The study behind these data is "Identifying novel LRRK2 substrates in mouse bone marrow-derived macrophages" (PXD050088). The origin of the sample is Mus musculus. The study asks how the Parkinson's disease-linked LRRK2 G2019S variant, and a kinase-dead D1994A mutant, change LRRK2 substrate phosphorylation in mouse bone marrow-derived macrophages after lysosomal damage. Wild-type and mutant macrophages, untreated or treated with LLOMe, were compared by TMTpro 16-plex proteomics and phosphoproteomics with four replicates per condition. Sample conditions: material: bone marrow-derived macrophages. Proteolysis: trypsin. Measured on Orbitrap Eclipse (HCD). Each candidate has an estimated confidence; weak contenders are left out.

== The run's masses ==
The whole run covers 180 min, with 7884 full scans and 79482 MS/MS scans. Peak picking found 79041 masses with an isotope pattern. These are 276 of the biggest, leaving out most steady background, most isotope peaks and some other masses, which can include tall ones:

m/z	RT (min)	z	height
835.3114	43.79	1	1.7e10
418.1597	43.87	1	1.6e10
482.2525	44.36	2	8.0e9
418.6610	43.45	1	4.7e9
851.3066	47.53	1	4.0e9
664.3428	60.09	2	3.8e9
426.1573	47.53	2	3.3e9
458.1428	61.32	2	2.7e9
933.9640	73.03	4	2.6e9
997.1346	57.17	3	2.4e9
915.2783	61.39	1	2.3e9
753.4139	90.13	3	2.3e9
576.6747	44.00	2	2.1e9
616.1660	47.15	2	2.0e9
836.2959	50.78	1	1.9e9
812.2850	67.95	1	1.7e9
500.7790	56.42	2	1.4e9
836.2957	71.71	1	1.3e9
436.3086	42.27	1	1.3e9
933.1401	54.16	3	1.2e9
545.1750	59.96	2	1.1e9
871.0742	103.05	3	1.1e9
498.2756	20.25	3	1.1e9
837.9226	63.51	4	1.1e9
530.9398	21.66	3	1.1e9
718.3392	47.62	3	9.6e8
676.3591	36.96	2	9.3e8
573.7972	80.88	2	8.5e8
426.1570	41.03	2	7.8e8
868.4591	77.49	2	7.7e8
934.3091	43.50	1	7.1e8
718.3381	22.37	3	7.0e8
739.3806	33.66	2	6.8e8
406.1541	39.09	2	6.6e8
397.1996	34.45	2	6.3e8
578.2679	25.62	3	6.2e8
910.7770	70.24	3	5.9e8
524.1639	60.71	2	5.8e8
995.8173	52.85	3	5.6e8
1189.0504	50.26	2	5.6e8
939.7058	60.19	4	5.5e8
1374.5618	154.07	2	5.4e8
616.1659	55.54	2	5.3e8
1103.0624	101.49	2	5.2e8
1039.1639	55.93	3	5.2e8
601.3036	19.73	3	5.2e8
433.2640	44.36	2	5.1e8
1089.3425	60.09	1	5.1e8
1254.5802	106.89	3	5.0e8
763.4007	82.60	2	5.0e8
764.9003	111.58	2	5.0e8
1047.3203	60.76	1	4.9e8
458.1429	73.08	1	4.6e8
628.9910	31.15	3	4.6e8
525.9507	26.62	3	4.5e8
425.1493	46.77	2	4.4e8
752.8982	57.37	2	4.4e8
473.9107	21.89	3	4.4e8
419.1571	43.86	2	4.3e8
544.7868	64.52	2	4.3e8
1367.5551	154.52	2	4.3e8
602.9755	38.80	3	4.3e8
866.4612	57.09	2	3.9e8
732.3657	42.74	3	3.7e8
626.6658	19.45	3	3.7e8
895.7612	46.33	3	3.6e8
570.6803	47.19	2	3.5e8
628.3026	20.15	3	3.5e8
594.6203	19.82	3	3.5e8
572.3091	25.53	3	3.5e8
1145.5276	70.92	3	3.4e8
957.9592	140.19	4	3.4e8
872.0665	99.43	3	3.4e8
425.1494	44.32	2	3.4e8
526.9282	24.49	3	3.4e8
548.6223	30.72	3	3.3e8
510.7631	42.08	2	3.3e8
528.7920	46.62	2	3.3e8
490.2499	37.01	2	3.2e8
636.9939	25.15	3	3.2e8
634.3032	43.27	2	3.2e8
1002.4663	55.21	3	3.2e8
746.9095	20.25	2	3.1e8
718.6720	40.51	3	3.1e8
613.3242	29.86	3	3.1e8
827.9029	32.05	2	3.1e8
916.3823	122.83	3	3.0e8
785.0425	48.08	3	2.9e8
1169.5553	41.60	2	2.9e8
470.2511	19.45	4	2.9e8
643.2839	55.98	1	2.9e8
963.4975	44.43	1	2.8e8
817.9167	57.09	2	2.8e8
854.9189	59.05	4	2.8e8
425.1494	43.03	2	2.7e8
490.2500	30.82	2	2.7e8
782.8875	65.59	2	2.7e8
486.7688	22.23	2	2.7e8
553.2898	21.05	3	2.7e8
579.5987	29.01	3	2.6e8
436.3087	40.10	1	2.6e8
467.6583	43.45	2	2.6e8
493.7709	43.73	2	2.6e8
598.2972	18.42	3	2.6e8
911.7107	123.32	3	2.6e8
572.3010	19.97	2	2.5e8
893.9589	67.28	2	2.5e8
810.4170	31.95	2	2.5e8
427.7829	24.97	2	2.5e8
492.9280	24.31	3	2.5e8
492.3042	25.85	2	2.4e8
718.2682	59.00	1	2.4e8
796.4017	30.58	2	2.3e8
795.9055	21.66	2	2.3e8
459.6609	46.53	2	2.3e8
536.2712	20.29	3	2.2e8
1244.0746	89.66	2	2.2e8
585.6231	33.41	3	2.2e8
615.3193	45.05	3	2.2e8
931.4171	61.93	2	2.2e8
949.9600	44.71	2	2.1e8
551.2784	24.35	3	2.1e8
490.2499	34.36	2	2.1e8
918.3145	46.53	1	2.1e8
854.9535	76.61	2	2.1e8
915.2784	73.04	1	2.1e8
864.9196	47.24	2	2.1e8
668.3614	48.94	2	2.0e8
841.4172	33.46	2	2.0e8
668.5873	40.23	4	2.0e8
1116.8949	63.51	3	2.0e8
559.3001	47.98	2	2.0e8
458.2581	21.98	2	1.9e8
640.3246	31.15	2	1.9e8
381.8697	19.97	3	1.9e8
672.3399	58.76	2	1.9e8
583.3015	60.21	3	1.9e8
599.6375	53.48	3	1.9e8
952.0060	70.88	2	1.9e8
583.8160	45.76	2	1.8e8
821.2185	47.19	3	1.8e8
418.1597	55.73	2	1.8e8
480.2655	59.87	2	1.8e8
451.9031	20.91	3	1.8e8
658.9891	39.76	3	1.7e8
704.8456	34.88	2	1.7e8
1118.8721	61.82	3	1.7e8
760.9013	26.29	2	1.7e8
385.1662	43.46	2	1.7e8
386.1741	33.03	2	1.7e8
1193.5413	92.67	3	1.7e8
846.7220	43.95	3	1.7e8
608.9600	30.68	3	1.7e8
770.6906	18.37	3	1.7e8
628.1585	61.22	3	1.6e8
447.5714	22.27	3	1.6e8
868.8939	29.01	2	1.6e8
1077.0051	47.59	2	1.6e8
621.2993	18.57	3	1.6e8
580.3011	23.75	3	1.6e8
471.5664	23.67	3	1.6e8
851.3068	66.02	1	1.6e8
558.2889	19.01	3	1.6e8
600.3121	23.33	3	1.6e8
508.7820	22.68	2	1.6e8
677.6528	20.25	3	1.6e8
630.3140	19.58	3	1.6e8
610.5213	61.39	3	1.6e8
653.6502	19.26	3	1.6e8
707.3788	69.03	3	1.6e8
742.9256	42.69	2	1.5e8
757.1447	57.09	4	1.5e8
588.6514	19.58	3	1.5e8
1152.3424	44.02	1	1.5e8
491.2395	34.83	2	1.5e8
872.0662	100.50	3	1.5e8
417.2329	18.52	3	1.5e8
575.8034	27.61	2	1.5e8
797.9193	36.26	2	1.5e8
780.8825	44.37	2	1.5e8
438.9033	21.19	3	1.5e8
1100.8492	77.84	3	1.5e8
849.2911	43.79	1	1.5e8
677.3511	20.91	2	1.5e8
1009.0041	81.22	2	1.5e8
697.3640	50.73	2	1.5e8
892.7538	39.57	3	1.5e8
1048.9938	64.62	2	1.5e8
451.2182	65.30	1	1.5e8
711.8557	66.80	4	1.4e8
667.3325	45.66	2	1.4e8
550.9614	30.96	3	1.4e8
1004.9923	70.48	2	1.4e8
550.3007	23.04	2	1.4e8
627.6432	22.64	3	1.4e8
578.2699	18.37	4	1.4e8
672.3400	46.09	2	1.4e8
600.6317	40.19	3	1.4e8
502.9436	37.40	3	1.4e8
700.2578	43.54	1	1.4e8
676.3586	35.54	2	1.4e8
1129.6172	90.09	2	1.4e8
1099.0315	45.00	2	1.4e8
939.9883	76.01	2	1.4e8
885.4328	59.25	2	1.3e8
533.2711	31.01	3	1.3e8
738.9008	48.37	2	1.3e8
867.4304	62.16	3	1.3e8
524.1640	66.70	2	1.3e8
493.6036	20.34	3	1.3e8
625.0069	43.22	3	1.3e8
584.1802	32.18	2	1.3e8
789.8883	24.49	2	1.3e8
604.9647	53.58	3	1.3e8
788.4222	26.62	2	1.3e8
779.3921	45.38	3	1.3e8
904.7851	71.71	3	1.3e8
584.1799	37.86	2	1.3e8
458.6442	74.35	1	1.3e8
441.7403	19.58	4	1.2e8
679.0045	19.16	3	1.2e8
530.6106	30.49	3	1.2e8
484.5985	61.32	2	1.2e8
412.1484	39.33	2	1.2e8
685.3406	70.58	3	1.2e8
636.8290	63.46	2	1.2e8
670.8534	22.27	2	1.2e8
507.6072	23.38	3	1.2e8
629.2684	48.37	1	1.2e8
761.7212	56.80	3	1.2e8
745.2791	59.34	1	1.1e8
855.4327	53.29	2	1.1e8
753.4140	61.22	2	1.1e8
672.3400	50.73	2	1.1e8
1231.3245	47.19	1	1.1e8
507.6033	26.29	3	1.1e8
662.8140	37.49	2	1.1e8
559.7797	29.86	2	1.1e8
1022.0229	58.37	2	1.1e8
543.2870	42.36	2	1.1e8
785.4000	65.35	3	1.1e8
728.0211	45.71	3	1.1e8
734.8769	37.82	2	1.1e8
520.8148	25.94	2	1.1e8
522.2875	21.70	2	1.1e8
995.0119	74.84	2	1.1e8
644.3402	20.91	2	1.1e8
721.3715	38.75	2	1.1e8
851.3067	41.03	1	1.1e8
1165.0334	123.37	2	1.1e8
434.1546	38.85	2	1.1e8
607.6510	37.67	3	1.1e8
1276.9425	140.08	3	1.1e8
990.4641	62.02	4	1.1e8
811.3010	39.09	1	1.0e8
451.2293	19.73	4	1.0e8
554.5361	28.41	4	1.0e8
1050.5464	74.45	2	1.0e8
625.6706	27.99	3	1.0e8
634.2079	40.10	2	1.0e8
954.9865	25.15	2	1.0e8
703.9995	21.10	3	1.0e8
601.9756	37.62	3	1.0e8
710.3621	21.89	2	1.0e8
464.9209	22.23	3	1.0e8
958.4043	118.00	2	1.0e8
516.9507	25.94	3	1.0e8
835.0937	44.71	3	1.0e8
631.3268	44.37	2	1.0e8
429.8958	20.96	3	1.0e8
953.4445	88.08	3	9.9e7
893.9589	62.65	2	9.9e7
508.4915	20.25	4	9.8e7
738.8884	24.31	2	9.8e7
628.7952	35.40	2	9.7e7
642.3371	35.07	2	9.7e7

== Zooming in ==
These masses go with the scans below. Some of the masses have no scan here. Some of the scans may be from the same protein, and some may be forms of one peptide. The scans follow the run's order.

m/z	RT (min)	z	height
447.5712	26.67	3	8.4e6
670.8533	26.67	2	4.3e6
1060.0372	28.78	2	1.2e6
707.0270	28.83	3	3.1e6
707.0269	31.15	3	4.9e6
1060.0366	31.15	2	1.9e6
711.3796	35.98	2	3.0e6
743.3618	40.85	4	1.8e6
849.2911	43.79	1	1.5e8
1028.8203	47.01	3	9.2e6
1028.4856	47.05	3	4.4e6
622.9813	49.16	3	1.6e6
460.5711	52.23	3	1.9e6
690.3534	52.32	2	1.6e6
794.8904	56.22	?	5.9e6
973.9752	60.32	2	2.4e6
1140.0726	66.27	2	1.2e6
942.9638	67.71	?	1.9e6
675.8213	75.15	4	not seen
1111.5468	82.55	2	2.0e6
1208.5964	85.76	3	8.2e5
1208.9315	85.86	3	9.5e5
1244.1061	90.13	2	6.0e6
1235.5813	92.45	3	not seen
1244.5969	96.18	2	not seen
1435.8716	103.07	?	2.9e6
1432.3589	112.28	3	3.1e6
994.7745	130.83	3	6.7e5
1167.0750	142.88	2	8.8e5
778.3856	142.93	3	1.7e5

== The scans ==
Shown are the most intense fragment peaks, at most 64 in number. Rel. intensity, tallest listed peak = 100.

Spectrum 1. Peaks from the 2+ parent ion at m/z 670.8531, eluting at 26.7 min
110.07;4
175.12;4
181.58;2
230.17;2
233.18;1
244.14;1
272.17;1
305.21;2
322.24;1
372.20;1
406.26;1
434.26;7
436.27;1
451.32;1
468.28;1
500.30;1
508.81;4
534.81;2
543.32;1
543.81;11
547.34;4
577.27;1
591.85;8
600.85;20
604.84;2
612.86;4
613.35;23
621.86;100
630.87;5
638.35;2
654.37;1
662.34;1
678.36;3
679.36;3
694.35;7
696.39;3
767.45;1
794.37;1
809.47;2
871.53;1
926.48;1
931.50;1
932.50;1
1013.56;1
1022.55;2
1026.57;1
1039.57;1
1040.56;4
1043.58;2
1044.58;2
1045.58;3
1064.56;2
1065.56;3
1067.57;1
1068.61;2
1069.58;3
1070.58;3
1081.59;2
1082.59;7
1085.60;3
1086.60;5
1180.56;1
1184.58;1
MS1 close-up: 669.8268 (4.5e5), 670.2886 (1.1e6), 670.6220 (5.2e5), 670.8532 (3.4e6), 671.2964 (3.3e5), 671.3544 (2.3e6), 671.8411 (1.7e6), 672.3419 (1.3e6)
Identified fragments: y1 +R (175.12), y6 (794.37), b1 +(tmtpro)-E (434.26), b2 +I (547.34), b5 +PAR (871.53), b5++ (436.27), b6++ +Q (500.30), y2-H3PO4 (244.14), y3-H3PO4 (372.20), y6-H3PO4 (696.39), y7-H3PO4 (809.47), b7-H3PO4 (1068.61), b7-H3PO4++ (534.81), a1 (406.26), parent-H3PO4++ (621.86), parent-NH3++ (662.34), tag ion (305.21)
Sequence: (tmtpro)-EIPARQS(ph)R
Probability correct: 99%
From: Rap guanine nucleotide exchange factor (GEF) 6 (Rapgef6, Q5NCJ1)

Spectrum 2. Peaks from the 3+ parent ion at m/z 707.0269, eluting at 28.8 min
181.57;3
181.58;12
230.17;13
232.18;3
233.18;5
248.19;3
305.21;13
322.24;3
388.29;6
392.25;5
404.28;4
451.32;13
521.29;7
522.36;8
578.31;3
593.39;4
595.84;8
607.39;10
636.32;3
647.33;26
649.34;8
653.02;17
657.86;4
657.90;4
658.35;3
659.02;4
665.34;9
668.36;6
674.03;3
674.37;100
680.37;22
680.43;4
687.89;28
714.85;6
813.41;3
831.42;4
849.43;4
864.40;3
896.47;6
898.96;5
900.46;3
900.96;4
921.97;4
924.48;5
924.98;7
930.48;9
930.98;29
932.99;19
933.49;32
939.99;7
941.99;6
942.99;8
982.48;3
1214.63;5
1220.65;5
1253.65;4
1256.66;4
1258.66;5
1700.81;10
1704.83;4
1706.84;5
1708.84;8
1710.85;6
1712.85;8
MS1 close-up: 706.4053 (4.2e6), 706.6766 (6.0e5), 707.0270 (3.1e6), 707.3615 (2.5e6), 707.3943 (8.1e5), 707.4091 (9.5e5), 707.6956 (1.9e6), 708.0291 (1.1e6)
Identified fragments: y1 +K(tmtpro) (451.32), y2 +A (522.36), y3 +A (593.39), y4 +S (680.43), y8++ (595.84), y10++ +PS (687.89), b1 +(tmtpro)-S (392.25), b2 +E (521.29), b3 +G (578.31), b4-H3PO4 (647.33), b6-H3PO4 (831.42), b11-H3PO4++ (714.85), parent-H3PO4+++ (674.37), tag ion (305.21)
Sequence: (tmtpro)-SEGS(ph)PSPRQESAAK(tmtpro)
Probability correct: 60%
Other contenders: (tmtpro)-SEGSPS(ph)PRQESAAK(tmtpro) 35%
Positional isomers that this scan does not fully resolve.
From: Mitogen-activated protein kinase kinase kinase kinase 4 (Map4k4, P97820)

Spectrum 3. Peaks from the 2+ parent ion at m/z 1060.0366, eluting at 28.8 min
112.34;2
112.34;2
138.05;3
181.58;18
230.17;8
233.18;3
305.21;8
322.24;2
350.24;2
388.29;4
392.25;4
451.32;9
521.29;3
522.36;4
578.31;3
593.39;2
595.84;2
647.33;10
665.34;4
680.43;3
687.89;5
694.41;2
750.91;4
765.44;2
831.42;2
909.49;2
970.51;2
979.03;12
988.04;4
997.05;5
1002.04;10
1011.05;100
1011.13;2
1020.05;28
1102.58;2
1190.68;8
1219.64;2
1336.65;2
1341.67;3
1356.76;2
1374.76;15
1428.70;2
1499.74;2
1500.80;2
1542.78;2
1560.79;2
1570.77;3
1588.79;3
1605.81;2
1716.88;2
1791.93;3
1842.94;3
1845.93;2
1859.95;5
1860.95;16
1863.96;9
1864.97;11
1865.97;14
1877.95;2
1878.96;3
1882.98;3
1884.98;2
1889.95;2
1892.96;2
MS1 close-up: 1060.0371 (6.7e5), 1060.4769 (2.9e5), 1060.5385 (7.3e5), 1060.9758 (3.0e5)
Identified fragments: y1 +K(tmtpro) (451.32), y2 +A (522.36), y3 +A (593.39), y4 +S (680.43), y8 (1190.68), y8++ (595.84), y10 +PS (1374.76), y10++ (687.89), b1 +(tmtpro)-S (392.25), b2 +E (521.29), b3 +G (578.31), y10-H2O (1356.76), y12-H3PO4 (1500.80), y12-H3PO4++ (750.91), b4-H3PO4 (647.33), b6-H3PO4 (831.42), b10-H3PO4 (1341.67), b11-H3PO4 (1428.70), b12-H3PO4 (1499.74), b13-H3PO4 (1570.77), parent-H3PO4++ (1011.05), tag ion (305.21)
Sequence: (tmtpro)-SEGS(ph)PSPRQESAAK(tmtpro)
Probability correct: 95%
From: Mitogen-activated protein kinase kinase kinase kinase 4 (Map4k4, P97820)

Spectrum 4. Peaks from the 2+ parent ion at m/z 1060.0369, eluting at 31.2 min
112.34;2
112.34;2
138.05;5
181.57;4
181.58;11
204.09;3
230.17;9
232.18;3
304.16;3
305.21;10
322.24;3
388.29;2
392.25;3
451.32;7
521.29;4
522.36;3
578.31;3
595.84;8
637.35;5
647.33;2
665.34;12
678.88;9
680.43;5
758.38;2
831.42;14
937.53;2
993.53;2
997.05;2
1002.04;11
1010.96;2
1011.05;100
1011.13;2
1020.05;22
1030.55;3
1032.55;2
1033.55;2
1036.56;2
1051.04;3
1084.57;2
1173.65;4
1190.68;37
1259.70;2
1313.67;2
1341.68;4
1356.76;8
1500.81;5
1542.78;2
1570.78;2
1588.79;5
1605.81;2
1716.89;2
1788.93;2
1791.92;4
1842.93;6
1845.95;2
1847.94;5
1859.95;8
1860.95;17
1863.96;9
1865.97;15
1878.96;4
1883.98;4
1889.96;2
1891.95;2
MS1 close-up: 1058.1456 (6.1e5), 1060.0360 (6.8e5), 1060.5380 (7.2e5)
The same precursor as scan 3, but 2 min later. A modification may sit on another residue here, which would move the fragments between the two sites. Shared peaks include scan 3's b1, b2, b3, y1, y2, y4, y8 and y8++.
Identified fragments: y1 +K(tmtpro) (451.32), y2 +A (522.36), y4 +SA (680.43), y6 +QE (937.53), y8 +PR (1190.68), y8++ (595.84), b1 +(tmtpro)-S (392.25), b2 +E (521.29), b3 +G (578.31), b4 +S (665.34), y8-NH3 (1173.65), y9-H3PO4 (1259.70), y10-H3PO4 (1356.76), y10-H3PO4++ (678.88), y12-H3PO4 (1500.81), b4-H2O (647.33), b6-H3PO4 (831.42), b8-H3PO4 (1084.57), b10-H3PO4 (1341.68), b13-H3PO4 (1570.78), a4 (637.35), parent-H3PO4++ (1011.05), parent-H2O++ (1051.04), tag ion (305.21)
Sequence: (tmtpro)-SEGSPS(ph)PRQESAAK(tmtpro)
Probability correct: 99%
From: Mitogen-activated protein kinase kinase kinase kinase 4 (Map4k4, P97820)

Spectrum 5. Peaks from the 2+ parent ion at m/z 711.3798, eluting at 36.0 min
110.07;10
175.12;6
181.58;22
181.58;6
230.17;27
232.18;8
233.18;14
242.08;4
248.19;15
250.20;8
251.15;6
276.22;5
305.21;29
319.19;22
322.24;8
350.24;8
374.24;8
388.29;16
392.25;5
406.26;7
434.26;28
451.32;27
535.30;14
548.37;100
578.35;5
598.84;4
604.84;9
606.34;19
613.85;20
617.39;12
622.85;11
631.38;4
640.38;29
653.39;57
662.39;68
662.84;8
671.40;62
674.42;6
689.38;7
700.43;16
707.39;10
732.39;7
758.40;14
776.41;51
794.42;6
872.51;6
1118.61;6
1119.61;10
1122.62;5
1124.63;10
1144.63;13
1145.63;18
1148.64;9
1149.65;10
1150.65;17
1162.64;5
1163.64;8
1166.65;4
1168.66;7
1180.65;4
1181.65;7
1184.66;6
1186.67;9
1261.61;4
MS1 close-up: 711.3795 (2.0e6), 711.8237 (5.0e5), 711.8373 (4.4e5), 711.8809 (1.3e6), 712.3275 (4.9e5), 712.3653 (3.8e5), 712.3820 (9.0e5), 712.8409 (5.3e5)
Identified fragments: y1 +K(tmtpro) (451.32), y2 +P (548.37), b1 +(tmtpro)-E (434.26), b2 +T (535.30), b3 +A (606.34), b4 +T (707.39), y3-H3PO4 (617.39), b4-H2O (689.38), b5-H3PO4 (776.41), a1 (406.26), a3 (578.35), parent-H3PO4++ (662.39), tag ion (305.21)
Sequence: (tmtpro)-ETATS(ph)PK(tmtpro)
Probability correct: 98%
From: Tyrosine-protein kinase Tec (Tec, P24604)

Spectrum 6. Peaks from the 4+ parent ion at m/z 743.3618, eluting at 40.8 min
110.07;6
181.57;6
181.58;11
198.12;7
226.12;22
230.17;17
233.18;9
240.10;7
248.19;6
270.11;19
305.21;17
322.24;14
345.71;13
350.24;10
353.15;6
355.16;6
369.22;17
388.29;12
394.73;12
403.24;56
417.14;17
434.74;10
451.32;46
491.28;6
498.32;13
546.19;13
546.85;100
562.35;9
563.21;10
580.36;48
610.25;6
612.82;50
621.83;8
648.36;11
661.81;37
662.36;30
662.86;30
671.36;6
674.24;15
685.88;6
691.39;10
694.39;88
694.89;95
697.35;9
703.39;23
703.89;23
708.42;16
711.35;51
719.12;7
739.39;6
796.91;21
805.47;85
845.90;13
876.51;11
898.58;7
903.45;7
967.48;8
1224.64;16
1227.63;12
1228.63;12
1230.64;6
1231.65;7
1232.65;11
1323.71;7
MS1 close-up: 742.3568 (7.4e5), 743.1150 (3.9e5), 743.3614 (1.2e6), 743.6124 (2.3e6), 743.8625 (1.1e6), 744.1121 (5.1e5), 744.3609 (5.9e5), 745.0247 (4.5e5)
Identified fragments: y1 +K(tmtpro) (451.32), y2 +E (580.36), y3 +Q (708.42), y4 +P (805.47), y4++ (403.24), y5 +A (876.51), b8++ (661.81), b9++ +V (711.35), b12++ +PGD (845.90), y2-H2O (562.35), y3-NH3 (691.39), y3-H2O++ (345.71), y4-NH3++ (394.73), b5-H3PO4++ (434.74), b6-H3PO4++ (491.28), b8-H3PO4 (1224.64), b8-H3PO4++ (612.82), b9-H3PO4 (1323.71), b9-H3PO4++ (662.36), b11-H3PO4++ (739.39), b12-H3PO4++ (796.91), internal PQ-CO (198.12), internal PQ (226.12), internal PGD (270.11), internal PQE (355.16), internal PGDM(ox) (417.14), internal PGDM(ox)E (546.19), internal PGDM(ox)EQ (674.24), imm. H (110.07), tag ion (305.21), b9-H3PO4++ isotope (662.86)
Sequence: (tmtpro)-SNRHS(ph)IQDVPGDM(ox)EQAPQEK(tmtpro)
Probability correct: 75%
Other contenders: (tmtpro)-S(ph)NRHSIQDVPGDM(ox)EQAPQEK(tmtpro) 25%
Positional isomers that this scan does not fully resolve.
From: Rap guanine nucleotide exchange factor (GEF) 6 (Rapgef6, Q5NCJ1)

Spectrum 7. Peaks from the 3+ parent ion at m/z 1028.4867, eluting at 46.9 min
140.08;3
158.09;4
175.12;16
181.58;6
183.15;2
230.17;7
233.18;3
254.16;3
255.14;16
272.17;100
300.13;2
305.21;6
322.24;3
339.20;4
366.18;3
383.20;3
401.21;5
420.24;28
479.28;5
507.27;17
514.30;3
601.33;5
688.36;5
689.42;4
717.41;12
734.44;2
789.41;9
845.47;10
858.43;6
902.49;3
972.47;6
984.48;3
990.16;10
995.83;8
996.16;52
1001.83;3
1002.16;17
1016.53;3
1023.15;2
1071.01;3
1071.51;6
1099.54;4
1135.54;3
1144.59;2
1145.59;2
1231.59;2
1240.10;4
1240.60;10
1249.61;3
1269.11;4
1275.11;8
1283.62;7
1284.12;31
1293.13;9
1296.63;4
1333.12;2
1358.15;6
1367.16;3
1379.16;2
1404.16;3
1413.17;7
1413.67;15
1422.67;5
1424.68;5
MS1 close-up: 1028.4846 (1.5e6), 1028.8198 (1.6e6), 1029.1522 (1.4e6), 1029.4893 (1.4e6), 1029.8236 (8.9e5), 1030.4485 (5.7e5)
Identified fragments: y1 +R (175.12), y2 +P (272.17), y3 +E (401.21), y4 +I (514.30), y5 +S (601.33), y6 +S (688.36), y7 +T (789.41), b1 +(tmtpro)-D (420.24), b2 +S (507.27), b4 +PL (717.41), b5 +Q (845.47), b6 +G (902.49), b8 +GG (1016.53), b9 +Q (1144.59), y1-NH3 (158.09), y2-H2O (254.16), y2-NH3 (255.14), y3-H2O (383.20), y8-H3PO4 (858.43), y9-H3PO4 (972.47), y21-H3PO4++ (1071.01), y24-H3PO4++ (1240.10), y25-H3PO4++ (1283.62), b23-H3PO4++ (1293.13), b23-H2O++ (1333.12), a2 (479.28), a4 (689.42), parent-H3PO4+++ (995.83), internal QGGG (300.13), internal PLQ (339.20), tag ion (305.21), y21-H3PO4++ isotope (1071.51), b9 isotope (1145.59), y24-H3PO4++ isotope (1240.60)
Sequence: (tmtpro)-DSPLQGGGQQNSQAGQRNS(ph)TSSIEPR
Probability correct: 95%
From: Mitogen-activated protein kinase kinase kinase kinase 4 (Map4k4, P97820)

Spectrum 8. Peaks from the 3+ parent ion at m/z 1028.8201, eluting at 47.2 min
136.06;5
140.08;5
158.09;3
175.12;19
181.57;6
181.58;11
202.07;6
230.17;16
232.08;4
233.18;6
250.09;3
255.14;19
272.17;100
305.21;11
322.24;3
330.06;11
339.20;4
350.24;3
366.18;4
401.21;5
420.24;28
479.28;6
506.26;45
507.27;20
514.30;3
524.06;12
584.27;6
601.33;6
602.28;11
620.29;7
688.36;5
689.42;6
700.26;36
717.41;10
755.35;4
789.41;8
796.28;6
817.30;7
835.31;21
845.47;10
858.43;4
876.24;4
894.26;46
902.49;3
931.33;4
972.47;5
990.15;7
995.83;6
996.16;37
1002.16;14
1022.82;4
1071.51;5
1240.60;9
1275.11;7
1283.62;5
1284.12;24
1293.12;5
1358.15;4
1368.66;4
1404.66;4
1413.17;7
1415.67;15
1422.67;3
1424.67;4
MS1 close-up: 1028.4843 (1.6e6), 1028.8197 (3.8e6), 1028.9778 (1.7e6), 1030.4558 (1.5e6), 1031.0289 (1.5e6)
Identified fragments: y1 +R (175.12), y2 +P (272.17), y3 +E (401.21), y4 +I (514.30), y5 +S (601.33), y6 +S (688.36), y7 +T (789.41), b1 +(tmtpro)-D (420.24), b2 +S (507.27), b4 +PL (717.41), b5 +Q (845.47), b6 +G (902.49), y1-NH3 (158.09), y2-NH3 (255.14), y8-H3PO4 (858.43), y9-H3PO4 (972.47), y25-H3PO4++ (1283.62), b23-H3PO4++ (1293.12), a2 (479.28), a4 (689.42), parent-H3PO4+++ (995.83), parent-NH3+++ (1022.82), internal PLQ (339.20), tag ion (305.21), parent-H3PO4+++ isotope (996.16), y25-H3PO4++ isotope (1284.12)
Sequence: (tmtpro)-DSPLQGGGQQNSQAGQRNS(ph)TSSIEPR at M+1
Probability correct: 90%
From: Mitogen-activated protein kinase kinase kinase kinase 4 (Map4k4, P97820)

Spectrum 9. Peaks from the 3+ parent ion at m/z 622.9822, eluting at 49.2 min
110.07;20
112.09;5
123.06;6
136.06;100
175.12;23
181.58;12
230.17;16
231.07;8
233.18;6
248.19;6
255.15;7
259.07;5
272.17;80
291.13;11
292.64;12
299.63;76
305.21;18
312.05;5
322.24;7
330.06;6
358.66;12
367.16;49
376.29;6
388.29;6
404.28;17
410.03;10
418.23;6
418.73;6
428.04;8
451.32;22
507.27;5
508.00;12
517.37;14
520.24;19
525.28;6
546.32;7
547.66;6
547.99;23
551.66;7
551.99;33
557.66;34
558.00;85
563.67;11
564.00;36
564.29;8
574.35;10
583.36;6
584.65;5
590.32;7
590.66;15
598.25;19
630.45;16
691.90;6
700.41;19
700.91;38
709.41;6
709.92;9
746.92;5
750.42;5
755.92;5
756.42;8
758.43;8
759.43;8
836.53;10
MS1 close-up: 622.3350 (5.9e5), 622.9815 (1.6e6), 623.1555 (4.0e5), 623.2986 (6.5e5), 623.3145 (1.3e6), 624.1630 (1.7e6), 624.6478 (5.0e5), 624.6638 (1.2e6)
Identified fragments: y1 +R (175.12), y2 +P (272.17), b1 +(tmtpro)-V (404.28), b2 +L (517.37), b3 +L (630.45), y2-NH3 (255.15), y5-H3PO4 (525.28), y8-H3PO4++ (418.23), b5-H3PO4 (836.53), a1 (376.29), parent-H3PO4+++ (590.32), imm. H (110.07), imm. R-NH3 (112.09), tag ion (305.21), y8-H3PO4++ isotope (418.73)
Sequence: (tmtpro)-VLLHS(ph)PGRPSS(ph)PR
Probability correct: 30%
From: PDZ and LIM domain protein 2 (Pdlim2, Q8R1G6), if the peptide is right

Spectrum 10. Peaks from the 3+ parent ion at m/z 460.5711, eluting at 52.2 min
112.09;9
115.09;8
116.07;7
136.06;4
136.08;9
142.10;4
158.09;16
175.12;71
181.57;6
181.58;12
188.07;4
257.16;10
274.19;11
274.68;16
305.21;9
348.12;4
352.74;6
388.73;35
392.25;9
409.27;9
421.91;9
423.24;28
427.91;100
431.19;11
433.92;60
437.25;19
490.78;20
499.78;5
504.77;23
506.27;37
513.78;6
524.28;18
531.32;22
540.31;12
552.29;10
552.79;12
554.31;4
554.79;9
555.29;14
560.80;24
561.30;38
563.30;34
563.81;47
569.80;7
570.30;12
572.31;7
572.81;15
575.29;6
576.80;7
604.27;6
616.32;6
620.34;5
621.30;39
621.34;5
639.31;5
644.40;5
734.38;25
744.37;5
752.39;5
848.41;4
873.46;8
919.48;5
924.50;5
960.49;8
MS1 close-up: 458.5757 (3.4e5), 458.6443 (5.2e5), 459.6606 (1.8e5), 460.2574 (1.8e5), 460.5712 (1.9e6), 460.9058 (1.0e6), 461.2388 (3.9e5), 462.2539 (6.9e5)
Identified fragments: y1 +R (175.12), y2 +V (274.19), y3 +Y (437.25), b1 +(tmtpro)-S (392.25), b2++ +R (274.68), b4++ +LD (388.73), y1-NH3 (158.09), y2-NH3 (257.16), y4-H3PO4 (506.27), y5-H3PO4 (621.30), y6-H3PO4 (734.38), b2-NH3 (531.32), b3-NH3 (644.40), b5-H3PO4++ (423.24), b6-H3PO4++ (504.77), b7-H3PO4++ (554.31), parent-H3PO4+++ (427.91), imm. R-NH3 (112.09), imm. Y (136.08), tag ion (305.21)
Sequence: (tmtpro)-SRLDS(ph)YVR
Probability correct: 98%
From: Trafficking protein particle complex subunit 1 (Trappc1, Q5NCF2)

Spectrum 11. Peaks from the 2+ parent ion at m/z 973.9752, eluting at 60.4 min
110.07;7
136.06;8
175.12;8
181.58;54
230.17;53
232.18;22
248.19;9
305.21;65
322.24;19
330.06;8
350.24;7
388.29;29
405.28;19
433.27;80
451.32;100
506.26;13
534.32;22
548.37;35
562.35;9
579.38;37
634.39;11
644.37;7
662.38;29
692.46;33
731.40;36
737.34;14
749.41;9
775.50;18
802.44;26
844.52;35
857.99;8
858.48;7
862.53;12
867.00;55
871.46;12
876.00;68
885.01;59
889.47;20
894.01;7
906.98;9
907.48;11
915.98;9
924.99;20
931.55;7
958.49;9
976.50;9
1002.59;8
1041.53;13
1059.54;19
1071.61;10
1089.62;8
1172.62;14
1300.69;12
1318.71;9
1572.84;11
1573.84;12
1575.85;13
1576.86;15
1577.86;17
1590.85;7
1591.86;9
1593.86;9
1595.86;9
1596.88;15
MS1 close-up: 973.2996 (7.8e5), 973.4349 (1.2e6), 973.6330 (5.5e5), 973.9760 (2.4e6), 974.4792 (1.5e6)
Identified fragments: y1 +K(tmtpro) (451.32), y2 +Q (579.38), y3 +L (692.46), b1 +(tmtpro)-Q (433.27), b2 +T (534.32), b3 +Q (662.38), b4 +S (749.41), y2-NH3 (562.35), y4-H3PO4 (775.50), y5-H3PO4 (862.53), b3-H2O (644.37), b4-H2O (731.40), b5-H2O (802.44), b6-H3PO4 (889.47), b7-H3PO4 (976.50), a1 (405.28), a3 (634.39), parent-H3PO4++ (924.99), tag ion (305.21)
Sequence: (tmtpro)-QTQSAS(ph)ST(ph)LQK(tmtpro)
Probability correct: 65%
Other contenders: (tmtpro)-QTQSASS(ph)T(ph)LQK(tmtpro) 25%; (tmtpro)-QTQS(ph)ASST(ph)LQK(tmtpro) 5%
Positional isomers that this scan does not fully resolve.
From: Mitogen-activated protein kinase kinase kinase kinase 4 (Map4k4, P97820)

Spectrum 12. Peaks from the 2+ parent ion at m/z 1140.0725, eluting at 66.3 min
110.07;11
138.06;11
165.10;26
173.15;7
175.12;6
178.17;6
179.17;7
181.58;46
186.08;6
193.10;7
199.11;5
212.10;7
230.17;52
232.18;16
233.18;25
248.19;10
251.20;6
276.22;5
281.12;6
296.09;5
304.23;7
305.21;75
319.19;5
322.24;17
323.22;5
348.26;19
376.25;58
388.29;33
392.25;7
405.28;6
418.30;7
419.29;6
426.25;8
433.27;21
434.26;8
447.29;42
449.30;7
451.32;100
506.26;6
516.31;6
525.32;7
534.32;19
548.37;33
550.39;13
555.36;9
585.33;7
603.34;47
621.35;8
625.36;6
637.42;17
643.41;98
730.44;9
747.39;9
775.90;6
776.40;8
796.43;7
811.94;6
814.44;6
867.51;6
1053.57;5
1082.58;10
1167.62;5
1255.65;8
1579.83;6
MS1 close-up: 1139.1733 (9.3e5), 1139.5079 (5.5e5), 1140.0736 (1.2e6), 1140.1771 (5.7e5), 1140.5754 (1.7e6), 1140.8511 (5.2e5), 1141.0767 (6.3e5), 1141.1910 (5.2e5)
Identified fragments: y1 +K(tmtpro) (451.32), y2 +V (550.39), y3 +S (637.42), y5 +TE (867.51), y7 +GE (1053.57), y8 +N (1167.62), b1 +(tmtpro)-A (376.25), b2 +A (447.29), b3 +S (534.32), b3-H2O (516.31), b4-H3PO4 (603.34), b6-H3PO4 (814.44), a1 (348.26), a2 (419.29), tag ion (305.21)
Sequence: (tmtpro)-AASS(ph)PNLSNGETESVK(tmtpro)
Probability correct: 85%
Other contenders: (tmtpro)-AASSPNLS(ph)NGETESVK(tmtpro) 15%
Positional isomers that this scan does not fully resolve.
From: Mitogen-activated protein kinase kinase kinase kinase 4 (Map4k4, P97820)

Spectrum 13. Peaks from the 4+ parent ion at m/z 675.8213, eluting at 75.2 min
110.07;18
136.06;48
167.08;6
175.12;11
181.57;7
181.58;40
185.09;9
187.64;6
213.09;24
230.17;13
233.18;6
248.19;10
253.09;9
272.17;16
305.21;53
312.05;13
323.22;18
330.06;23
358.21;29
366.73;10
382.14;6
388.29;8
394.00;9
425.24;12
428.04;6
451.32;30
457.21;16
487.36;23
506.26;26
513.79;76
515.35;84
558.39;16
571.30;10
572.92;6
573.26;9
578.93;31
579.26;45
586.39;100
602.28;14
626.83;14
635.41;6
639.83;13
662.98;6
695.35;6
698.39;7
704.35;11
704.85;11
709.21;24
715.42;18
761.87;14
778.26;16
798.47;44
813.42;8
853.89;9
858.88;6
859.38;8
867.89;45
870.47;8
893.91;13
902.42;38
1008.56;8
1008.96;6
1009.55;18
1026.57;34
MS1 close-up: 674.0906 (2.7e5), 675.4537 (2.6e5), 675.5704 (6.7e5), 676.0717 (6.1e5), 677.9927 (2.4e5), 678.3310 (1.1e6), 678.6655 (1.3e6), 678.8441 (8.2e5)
Identified fragments: no assignments
Sequence: no peptide assigned

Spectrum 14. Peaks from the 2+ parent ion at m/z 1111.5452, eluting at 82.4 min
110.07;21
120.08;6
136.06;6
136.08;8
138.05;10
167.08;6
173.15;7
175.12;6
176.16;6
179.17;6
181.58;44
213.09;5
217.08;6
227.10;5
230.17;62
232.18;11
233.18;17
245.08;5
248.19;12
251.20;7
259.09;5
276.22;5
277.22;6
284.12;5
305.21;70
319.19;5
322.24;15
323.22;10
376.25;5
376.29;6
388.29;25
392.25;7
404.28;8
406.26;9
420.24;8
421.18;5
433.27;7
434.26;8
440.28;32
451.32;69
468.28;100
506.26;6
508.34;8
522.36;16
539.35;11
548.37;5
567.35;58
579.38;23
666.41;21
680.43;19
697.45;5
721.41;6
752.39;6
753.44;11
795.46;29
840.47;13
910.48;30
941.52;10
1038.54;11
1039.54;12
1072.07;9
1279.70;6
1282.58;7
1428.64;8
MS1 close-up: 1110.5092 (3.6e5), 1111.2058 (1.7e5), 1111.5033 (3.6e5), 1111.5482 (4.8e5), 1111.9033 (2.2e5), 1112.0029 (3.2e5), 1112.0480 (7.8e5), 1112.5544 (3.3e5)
Identified fragments: y1 +K(tmtpro) (451.32), y2 +A (522.36), y3 +G (579.38), y4 +S (666.41), y5 +S (753.44), y6 +S (840.47), y7 +T (941.52), b1 +(tmtpro)-Y (468.28), b2 +V (567.35), b3 +L (680.43), b4 +D (795.46), b5 +D (910.48), b6 +Q (1038.54), a1 (440.28), a2 (539.35), imm. Y (136.08), tag ion (305.21), b6 isotope (1039.54)
Sequence: (tmtpro)-YVLDDQY(ph)TSSSGAK(tmtpro)
Probability correct: 95%
Other contenders: (tmtpro)-YVLDDQYT(ph)SSSGAK(tmtpro) 5%
Positional isomers that this scan does not fully resolve.
From: Tyrosine-protein kinase Tec (Tec, P24604)

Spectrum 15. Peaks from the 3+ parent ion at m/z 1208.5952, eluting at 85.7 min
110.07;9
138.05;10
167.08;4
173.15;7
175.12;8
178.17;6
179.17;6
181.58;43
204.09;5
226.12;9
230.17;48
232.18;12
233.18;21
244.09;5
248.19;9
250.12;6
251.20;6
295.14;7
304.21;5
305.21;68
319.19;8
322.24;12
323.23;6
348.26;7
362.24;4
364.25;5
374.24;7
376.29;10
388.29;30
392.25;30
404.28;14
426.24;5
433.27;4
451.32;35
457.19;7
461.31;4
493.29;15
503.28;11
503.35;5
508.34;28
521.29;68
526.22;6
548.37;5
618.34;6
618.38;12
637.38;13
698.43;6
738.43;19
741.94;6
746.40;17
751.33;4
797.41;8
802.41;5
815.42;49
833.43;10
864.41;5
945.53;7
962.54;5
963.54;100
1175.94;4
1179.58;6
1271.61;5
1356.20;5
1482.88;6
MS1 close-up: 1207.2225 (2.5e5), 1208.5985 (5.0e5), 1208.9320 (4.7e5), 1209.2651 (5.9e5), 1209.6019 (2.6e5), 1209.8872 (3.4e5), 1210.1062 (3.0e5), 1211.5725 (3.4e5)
Identified fragments: y1 +K(tmtpro) (451.32), y2 +G (508.34), y3 +E (637.38), y3++ (319.19), y4 +T (738.43), y6 +PQ (963.54), y7++ +K(tmtpro) (698.43), y8 +S (1482.88), y8++ (741.94), y19++ (1356.20), b1 +(tmtpro)-S (392.25), b2 +E (521.29), b3 +P (618.34), b4 +Q (746.40), y6-H2O (945.53), b2-H2O (503.28), b5-H3PO4 (815.42), b9-H3PO4 (1271.61), a1 (364.25), a2 (493.29), parent-H3PO4+++ (1175.94), internal PQ (226.12), internal EN (244.09), internal PTEE (457.19), tag ion (305.21)
Sequence: (tmtpro)-SEPQS(ph)PTEELSEAENESK(tmtpro)PQTEGK(tmtpro)
Probability correct: 90%
Other contenders: (tmtpro)-SEPQSPT(ph)EELSEAENESK(tmtpro)PQTEGK(tmtpro) 10%
Positional isomers that this scan does not fully resolve.
From: Sorting nexin-19 (Snx19, Q6P4T1)

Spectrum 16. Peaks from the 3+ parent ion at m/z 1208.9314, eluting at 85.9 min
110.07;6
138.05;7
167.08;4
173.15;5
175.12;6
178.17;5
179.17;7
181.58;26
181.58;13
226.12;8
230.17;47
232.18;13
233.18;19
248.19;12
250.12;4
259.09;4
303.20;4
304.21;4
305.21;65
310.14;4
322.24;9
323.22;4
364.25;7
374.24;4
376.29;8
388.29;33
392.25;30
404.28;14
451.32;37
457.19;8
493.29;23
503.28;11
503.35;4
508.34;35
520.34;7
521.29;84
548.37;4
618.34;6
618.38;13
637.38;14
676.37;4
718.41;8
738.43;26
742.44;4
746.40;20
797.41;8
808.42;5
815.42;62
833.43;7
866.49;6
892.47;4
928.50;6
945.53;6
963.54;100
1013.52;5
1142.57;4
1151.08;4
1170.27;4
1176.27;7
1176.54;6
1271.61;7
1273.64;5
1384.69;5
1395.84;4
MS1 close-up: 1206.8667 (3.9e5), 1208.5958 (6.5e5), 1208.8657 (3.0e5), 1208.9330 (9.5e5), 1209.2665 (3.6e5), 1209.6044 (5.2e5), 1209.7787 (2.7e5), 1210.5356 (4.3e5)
Identified fragments: y1 +K(tmtpro) (451.32), y2 +G (508.34), y3 +E (637.38), y4 +T (738.43), y5 +Q (866.49), y6 +P (963.54), y7 +K(tmtpro) (1395.84), b1 +(tmtpro)-S (392.25), b2 +E (521.29), b3 +P (618.34), b4 +Q (746.40), b5 +S (833.43), y6-H2O (945.53), b2-H2O (503.28), b5-H2O (815.42), b7-H3PO4 (1013.52), b8-H3PO4 (1142.57), b9-H3PO4 (1271.61), b10-H3PO4 (1384.69), a1 (364.25), a2 (493.29), a4 (718.41), internal PQ (226.12), internal EE (259.09), internal SK(tmtpro) (520.34), tag ion (305.21)
Sequence: (tmtpro)-SEPQSPT(ph)EELSEAENESK(tmtpro)PQTEGK(tmtpro) at M+1
Probability correct: 55%
Other contenders: (tmtpro)-SEPQS(ph)PTEELSEAENESK(tmtpro)PQTEGK(tmtpro) at M+1 40%
Positional isomers that this scan does not fully resolve.
From: Sorting nexin-19 (Snx19, Q6P4T1)

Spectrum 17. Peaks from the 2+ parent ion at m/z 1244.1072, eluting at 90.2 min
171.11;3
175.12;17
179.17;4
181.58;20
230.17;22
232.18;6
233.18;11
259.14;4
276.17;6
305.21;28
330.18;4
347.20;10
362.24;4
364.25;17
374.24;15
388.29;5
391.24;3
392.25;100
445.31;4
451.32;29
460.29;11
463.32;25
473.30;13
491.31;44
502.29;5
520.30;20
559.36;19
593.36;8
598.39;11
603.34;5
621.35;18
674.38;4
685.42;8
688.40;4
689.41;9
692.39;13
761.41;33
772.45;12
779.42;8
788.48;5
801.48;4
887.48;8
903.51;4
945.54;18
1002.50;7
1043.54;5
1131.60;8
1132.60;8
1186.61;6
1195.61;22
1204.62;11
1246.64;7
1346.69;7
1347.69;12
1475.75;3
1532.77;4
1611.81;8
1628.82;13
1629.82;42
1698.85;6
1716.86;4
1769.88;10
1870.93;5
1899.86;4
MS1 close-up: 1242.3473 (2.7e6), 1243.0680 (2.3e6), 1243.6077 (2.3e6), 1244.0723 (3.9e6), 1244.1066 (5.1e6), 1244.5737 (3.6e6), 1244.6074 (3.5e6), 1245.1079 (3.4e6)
Identified fragments: y1 +R (175.12), y2 +T (276.17), y3 +A (347.20), y4 +L (460.29), y5 +V (559.36), y6 +E (688.40), y7 +L (801.48), y9 +GS (945.54), y11 +GE (1131.60), y13 +TN (1346.69), y16 +PGQ (1628.82), b1 +(tmtpro)-S (392.25), b2 +Q (520.30), b3 +T (621.35), b4 +A (692.39), y2-NH3 (259.14), y3-NH3 (330.18), b2-H2O (502.29), b3-H2O (603.34), b4-H2O (674.38), b5-H3PO4 (761.41), b8-H3PO4 (1043.54), a1 (364.25), a3 (593.36), tag ion (305.21), y11 isotope (1132.60)
Sequence: (tmtpro)-SQTAS(ph)PGQTNGEGSLEVLATR
Probability correct: 99%
From: PDZ and LIM domain protein 2 (Pdlim2, Q8R1G6)

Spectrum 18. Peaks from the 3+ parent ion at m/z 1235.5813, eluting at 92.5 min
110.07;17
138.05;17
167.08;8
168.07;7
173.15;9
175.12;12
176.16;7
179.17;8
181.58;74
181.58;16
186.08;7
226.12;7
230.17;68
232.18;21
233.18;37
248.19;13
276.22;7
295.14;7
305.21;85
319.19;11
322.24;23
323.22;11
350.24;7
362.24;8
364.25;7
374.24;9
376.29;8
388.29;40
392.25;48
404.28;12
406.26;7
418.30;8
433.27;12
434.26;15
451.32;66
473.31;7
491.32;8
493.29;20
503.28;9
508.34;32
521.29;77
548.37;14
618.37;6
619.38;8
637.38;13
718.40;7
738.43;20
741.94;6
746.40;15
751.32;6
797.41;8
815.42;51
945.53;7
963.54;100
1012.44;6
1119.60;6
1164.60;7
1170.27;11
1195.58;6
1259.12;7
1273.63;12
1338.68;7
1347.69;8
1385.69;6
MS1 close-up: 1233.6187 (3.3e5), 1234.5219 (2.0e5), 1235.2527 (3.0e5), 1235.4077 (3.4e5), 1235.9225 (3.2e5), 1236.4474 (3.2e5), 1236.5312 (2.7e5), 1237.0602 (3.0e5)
Against scan 15, the neutral mass is about 80.96 Da heavier. The peaks in common include scan 15's b4, y1, y2, y3, y3++, y4, y6 and y8++.
Identified fragments: y1 +K(tmtpro) (451.32), y2 +G (508.34), y3 +E (637.38), y3++ (319.19), y4 +T (738.43), y6 +PQ (963.54), y8++ +SK(tmtpro) (741.94), b1 +(tmtpro)-S (392.25), b2 +E (521.29), b4 +PQ (746.40), y2-NH3 (491.32), y3-H2O (619.38), y6-H2O (945.53), y15-H2O++ (1119.60), y19-H3PO4++ (1347.69), b2-H2O (503.28), b5-H3PO4 (815.42), a1 (364.25), a2 (493.29), a4 (718.40), internal PQ (226.12), tag ion (305.21)
Sequence: (tmtpro)-SEPQS(ph)PT(ph)EELSEAEN(deam)ESK(tmtpro)PQTEGK(tmtpro)
Probability correct: 55%
Other contenders: (tmtpro)-SEPQS(ph)PTEELS(ph)EAENESK(tmtpro)PQTEGK(tmtpro) at M+1 15%; (tmtpro)-SEPQS(ph)PT(ph)EELSEAENESK(tmtpro)PQTEGK(tmtpro) at M+1 5%; (tmtpro)-SEPQS(ph)PTEELSEAENES(ph)K(tmtpro)PQTEGK(tmtpro) at M+1 5%
From: Sorting nexin-19 (Snx19, Q6P4T1)

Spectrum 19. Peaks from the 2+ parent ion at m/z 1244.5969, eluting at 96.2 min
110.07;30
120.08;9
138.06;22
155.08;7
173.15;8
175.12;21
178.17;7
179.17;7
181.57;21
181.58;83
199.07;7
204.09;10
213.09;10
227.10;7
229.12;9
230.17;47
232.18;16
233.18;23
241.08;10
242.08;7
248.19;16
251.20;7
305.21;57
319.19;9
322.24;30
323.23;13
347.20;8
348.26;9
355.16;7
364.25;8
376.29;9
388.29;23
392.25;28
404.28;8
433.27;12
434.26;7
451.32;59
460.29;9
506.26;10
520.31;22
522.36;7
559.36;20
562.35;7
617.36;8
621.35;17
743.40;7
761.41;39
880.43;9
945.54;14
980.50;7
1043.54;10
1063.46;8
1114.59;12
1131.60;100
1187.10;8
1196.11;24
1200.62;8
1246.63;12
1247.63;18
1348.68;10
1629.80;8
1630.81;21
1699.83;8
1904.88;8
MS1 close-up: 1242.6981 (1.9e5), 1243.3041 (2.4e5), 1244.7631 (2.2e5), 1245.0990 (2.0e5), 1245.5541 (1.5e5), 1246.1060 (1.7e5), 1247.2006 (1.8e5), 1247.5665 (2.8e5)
Relative to scan 17, this peptide measures about 0.98 Da heavier. Shared peaks include that scan's b2, b3, y1, y3, y4, y5, y9 and y11.
Identified fragments: y1 +R (175.12), y3 +AT (347.20), y4 +L (460.29), y5 +V (559.36), y9 (945.54), y11 +GE (1131.60), y12 +N(deam) (1246.63), b1 +(tmtpro)-S (392.25), b2 +Q (520.31), b3 +T (621.35), b5-H2O (761.41), b8-H2O (1043.54), a1 (364.25), tag ion (305.21), y12 isotope (1247.63)
Sequence: (tmtpro)-SQTASPGQT(ph)N(deam)GEGSLEVLATR
Probability correct: 90%
From: PDZ and LIM domain protein 2 (Pdlim2, Q8R1G6)

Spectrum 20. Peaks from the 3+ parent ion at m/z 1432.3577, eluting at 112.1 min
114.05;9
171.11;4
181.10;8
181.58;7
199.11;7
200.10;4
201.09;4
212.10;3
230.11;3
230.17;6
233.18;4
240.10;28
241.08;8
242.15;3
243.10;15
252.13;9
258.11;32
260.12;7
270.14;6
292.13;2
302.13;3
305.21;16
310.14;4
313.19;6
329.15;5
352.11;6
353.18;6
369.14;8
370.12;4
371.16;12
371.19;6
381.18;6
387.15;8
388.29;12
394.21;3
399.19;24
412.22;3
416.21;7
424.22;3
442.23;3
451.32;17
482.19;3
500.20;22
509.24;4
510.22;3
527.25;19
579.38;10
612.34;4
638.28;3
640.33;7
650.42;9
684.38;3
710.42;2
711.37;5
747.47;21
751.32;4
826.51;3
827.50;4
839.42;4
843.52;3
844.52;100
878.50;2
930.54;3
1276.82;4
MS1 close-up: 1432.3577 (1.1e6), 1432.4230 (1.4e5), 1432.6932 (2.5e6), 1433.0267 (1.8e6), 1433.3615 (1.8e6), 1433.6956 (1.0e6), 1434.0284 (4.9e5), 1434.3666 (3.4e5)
Identified fragments: y1 +K(tmtpro) (451.32), y2 +Q (579.38), y3 +A (650.42), y4 +P (747.47), y5 +P (844.52), y6 +K(tmtpro) (1276.82), b1 +(ac)-A (114.05), b2 +E (243.10), b3 +Q (371.16), b4 +E (500.20), b4-H2O (482.19), b7-H2O (751.32), internal PTA-H2O (252.13), internal PTA (270.14), internal TAE (302.13), internal QLA (313.19), internal AEQ (329.15), internal EQL-H2O (353.18), internal EQE-H2O (369.14), internal EQL (371.19), internal EQE (387.15), internal PPAQ (394.21), internal EPTA (399.19), internal AEQL (442.23), internal PTAEQ (527.25), internal PTAEQL (640.33), internal NYK(tmtpro) (710.42), tag ion (305.21)
Sequence: (ac)-AEQEPTAEQLAQIAAENEEDEHS(ph)VNYK(tmtpro)PPAQK(tmtpro)
Probability correct: 70%
Other contenders: (ac)-AEQEPT(ph)AEQLAQIAAENEEDEHSVNYK(tmtpro)PPAQK(tmtpro) 15%
Positional isomers that this scan does not fully resolve.
From: Rho GDP-dissociation inhibitor 1 (Arhgdia, Q99PT1)

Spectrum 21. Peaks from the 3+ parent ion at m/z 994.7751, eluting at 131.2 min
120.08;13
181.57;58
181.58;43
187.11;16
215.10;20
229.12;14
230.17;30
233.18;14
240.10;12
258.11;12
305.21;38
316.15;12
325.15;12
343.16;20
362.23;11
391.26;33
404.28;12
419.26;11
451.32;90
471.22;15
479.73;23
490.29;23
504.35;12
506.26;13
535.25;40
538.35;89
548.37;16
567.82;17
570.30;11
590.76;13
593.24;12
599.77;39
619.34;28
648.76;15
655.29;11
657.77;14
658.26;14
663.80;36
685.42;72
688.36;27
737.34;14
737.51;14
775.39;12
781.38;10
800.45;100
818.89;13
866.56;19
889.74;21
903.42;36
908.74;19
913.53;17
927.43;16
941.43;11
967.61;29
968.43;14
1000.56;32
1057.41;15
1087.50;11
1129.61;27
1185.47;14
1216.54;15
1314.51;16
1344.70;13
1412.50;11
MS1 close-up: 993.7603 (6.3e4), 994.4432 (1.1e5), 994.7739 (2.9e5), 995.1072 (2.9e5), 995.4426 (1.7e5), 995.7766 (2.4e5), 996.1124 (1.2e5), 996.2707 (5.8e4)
Identified fragments: y1 +K(tmtpro) (451.32), y2 +S (538.35), y3 +F (685.42), y4 +D (800.45), y5 +I (913.53), y6 +S (1000.56), y7 +E (1129.61), b1 +(tmtpro)-G (362.23), b2 +Q (490.29), b3 +E (619.34), b9 (1412.50), b4-H3PO4 (688.36), b5-H3PO4 (775.39), b7-H3PO4 (1057.41), b8-H3PO4 (1185.47), b9-H3PO4 (1314.51), internal VES (316.15), internal QVD (343.16), imm. F (120.08), tag ion (305.21)
Sequence: (tmtpro)-GQES(ph)SS(ph)DQEQVDVESIDFSK(tmtpro)
Probability correct: 70%
Other contenders: (tmtpro)-GQESS(ph)S(ph)DQEQVDVESIDFSK(tmtpro) 25%
Positional isomers that this scan does not fully resolve.
From: Chromosome alignment-maintaining phosphoprotein 1 (Champ1, Q8K327)

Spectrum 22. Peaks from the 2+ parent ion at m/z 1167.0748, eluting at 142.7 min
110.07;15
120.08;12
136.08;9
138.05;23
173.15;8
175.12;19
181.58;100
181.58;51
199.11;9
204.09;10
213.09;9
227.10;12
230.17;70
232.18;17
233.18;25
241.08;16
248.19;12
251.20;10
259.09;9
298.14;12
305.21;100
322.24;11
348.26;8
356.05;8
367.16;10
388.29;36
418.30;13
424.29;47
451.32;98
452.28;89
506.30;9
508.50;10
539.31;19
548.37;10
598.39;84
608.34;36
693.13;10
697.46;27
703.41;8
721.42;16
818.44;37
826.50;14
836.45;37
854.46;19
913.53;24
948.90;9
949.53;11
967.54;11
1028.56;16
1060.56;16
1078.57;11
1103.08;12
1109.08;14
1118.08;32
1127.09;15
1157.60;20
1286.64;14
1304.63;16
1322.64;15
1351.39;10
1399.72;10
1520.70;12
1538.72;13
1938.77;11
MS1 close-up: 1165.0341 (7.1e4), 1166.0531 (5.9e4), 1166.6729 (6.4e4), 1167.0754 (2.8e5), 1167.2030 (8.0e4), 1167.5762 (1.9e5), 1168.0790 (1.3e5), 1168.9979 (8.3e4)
Identified fragments: y1 +K(tmtpro) (451.32), y2 +F (598.39), y3 +V (697.46), y4 +E (826.50), y5 +S (913.53), y6 +D (1028.56), y7 +E (1157.60), y8 +E (1286.64), y9 +L (1399.72), b1 +(tmtpro)-F (452.28), b2 +S (539.31), b3-H3PO4 (608.34), b4-H3PO4 (721.42), b5-H3PO4 (836.45), b6-H3PO4 (949.53), b7-H3PO4 (1078.57), b9-H3PO4 (1322.64), b11-H3PO4 (1538.72), a1 (424.29), parent-H3PO4++ (1118.08), internal EE-H2O (241.08), internal EE (259.09), imm. F (120.08), tag ion (305.21)
Sequence: (tmtpro)-FSS(ph)LDLEEDSEVFK(tmtpro)
Probability correct: 99%
From: PDZ and LIM domain protein 2 (Pdlim2, Q8R1G6)

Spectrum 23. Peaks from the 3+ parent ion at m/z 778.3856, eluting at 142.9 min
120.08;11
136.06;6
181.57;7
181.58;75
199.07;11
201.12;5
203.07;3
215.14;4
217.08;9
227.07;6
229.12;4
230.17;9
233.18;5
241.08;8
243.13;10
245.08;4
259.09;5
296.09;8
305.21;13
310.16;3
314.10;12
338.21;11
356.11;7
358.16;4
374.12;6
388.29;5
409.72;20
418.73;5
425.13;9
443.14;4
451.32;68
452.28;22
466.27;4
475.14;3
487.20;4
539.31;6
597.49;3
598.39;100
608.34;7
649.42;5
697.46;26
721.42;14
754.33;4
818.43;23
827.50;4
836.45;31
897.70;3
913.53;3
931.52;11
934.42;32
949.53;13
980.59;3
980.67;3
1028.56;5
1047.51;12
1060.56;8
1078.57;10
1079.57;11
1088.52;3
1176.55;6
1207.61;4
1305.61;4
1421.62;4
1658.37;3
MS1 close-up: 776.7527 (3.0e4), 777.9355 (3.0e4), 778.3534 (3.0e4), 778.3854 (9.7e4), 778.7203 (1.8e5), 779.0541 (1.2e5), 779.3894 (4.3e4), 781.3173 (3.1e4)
Same neutral mass as scan 22, in a different charge state and at about the same time. The peaks in common include that scan's b1, b2, y1, y2, y3, y5 and y6.
Identified fragments: y1 +K(tmtpro) (451.32), y2 +F (598.39), y3 +V (697.46), y5 +SE (913.53), y6 +D (1028.56), b1 +(tmtpro)-F (452.28), b2 +S (539.31), b5 +S(ph)LD (934.42), b6 +L (1047.51), b7 +E (1176.55), b3-H3PO4 (608.34), b4-H3PO4 (721.42), b5-H3PO4 (836.45), b6-H3PO4 (949.53), b7-H3PO4 (1078.57), b8-H3PO4 (1207.61), internal SE-H2O (199.07), internal LD-CO (201.12), internal DS (203.07), internal LE-CO (215.14), internal SE (217.08), internal ED-H2O (227.07), internal LD (229.12), internal EE-H2O (241.08), internal LE (243.13), internal ED (245.08), internal EE (259.09), internal EED-H2O (356.11), internal DLE (358.16), internal EED (374.12), internal DLEE (487.20), imm. F (120.08), tag ion (305.21), b7-H3PO4 isotope (1079.57)
Sequence: (tmtpro)-FSS(ph)LDLEEDSEVFK(tmtpro)
Probability correct: 98%
From: PDZ and LIM domain protein 2 (Pdlim2, Q8R1G6)

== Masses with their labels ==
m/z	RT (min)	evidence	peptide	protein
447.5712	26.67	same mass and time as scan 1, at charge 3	(tmtpro)-EIPARQS(ph)R	Rapgef6
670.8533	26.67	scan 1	(tmtpro)-EIPARQS(ph)R	Rapgef6
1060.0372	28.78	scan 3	(tmtpro)-SEGS(ph)PSPRQESAAK(tmtpro)	Map4k4
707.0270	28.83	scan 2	(tmtpro)-SEGS(ph)PSPRQESAAK(tmtpro) (site uncertain)	Map4k4
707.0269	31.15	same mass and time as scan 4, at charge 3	(tmtpro)-SEGSPS(ph)PRQESAAK(tmtpro)	Map4k4
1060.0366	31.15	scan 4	(tmtpro)-SEGSPS(ph)PRQESAAK(tmtpro)	Map4k4
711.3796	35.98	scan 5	(tmtpro)-ETATS(ph)PK(tmtpro)	Tec
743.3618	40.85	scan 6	(tmtpro)-SNRHS(ph)IQDVPGDM(ox)EQAPQEK(tmtpro) (site uncertain)	Rapgef6
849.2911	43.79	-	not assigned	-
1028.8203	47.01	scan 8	(tmtpro)-DSPLQGGGQQNSQAGQRNS(ph)TSSIEPR at M+1	Map4k4
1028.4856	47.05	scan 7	(tmtpro)-DSPLQGGGQQNSQAGQRNS(ph)TSSIEPR	Map4k4
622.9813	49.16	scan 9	(tmtpro)-VLLHS(ph)PGRPSS(ph)PR (only a guess)	Pdlim2, if the peptide is right
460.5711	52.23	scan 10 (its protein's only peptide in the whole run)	(tmtpro)-SRLDS(ph)YVR	Trappc1 (rests on one peptide)
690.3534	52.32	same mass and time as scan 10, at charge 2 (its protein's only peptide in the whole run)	(tmtpro)-SRLDS(ph)YVR	Trappc1 (rests on one peptide)
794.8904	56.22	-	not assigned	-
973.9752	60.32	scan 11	(tmtpro)-QTQSAS(ph)ST(ph)LQK(tmtpro) (site uncertain)	Map4k4
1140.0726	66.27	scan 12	(tmtpro)-AASS(ph)PNLSNGETESVK(tmtpro) (site uncertain)	Map4k4
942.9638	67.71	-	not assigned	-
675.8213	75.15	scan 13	not assigned	-
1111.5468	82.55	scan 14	(tmtpro)-YVLDDQY(ph)TSSSGAK(tmtpro) (site uncertain)	Tec
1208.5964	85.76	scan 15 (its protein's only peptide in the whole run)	(tmtpro)-SEPQS(ph)PTEELSEAENESK(tmtpro)PQTEGK(tmtpro) (site uncertain)	Snx19 (rests on one peptide)
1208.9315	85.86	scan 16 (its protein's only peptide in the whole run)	(tmtpro)-SEPQSPT(ph)EELSEAENESK(tmtpro)PQTEGK(tmtpro) at M+1 (site uncertain)	Snx19 (rests on one peptide)
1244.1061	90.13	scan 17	(tmtpro)-SQTAS(ph)PGQTNGEGSLEVLATR	Pdlim2
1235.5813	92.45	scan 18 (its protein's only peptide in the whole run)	(tmtpro)-SEPQS(ph)PT(ph)EELSEAEN(deam)ESK(tmtpro)PQTEGK(tmtpro) (modification uncertain)	Snx19 (rests on one peptide)
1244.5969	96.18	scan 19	(tmtpro)-SQTASPGQT(ph)N(deam)GEGSLEVLATR	Pdlim2
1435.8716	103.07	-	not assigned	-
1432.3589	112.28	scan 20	(ac)-AEQEPTAEQLAQIAAENEEDEHS(ph)VNYK(tmtpro)PPAQK(tmtpro) (site uncertain)	Arhgdia
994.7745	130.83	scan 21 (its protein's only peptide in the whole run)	(tmtpro)-GQES(ph)SS(ph)DQEQVDVESIDFSK(tmtpro) (site uncertain)	Champ1 (rests on one peptide)
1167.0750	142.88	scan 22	(tmtpro)-FSS(ph)LDLEEDSEVFK(tmtpro)	Pdlim2
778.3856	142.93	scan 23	(tmtpro)-FSS(ph)LDLEEDSEVFK(tmtpro)	Pdlim2

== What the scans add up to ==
- Scans 1 and 6: 2 peptides of Rap guanine nucleotide exchange factor (GEF) 6 (Rapgef6, Q5NCJ1). These scans cover residues 132-139 and 640-659 of its 1609 residues.
- Scans 2, 3, 4, 7, 8, 11 and 12: 4 peptides of Mitogen-activated protein kinase kinase kinase kinase 4 (Map4k4, P97820). These scans cover residues 628-653, 703-716, 792-807 and 833-843 of its 1233 residues.
- Scans 5 and 14: 2 peptides of Tyrosine-protein kinase Tec (Tec, P24604). These scans cover residues 303-309 and 512-525 of its 630 residues.
- Scans 17, 19, 22 and 23: 2 peptides of PDZ and LIM domain protein 2 (Pdlim2, Q8R1G6). These scans cover residues 83-103 and 208-221 of its 349 residues. Scan 9 may belong here too.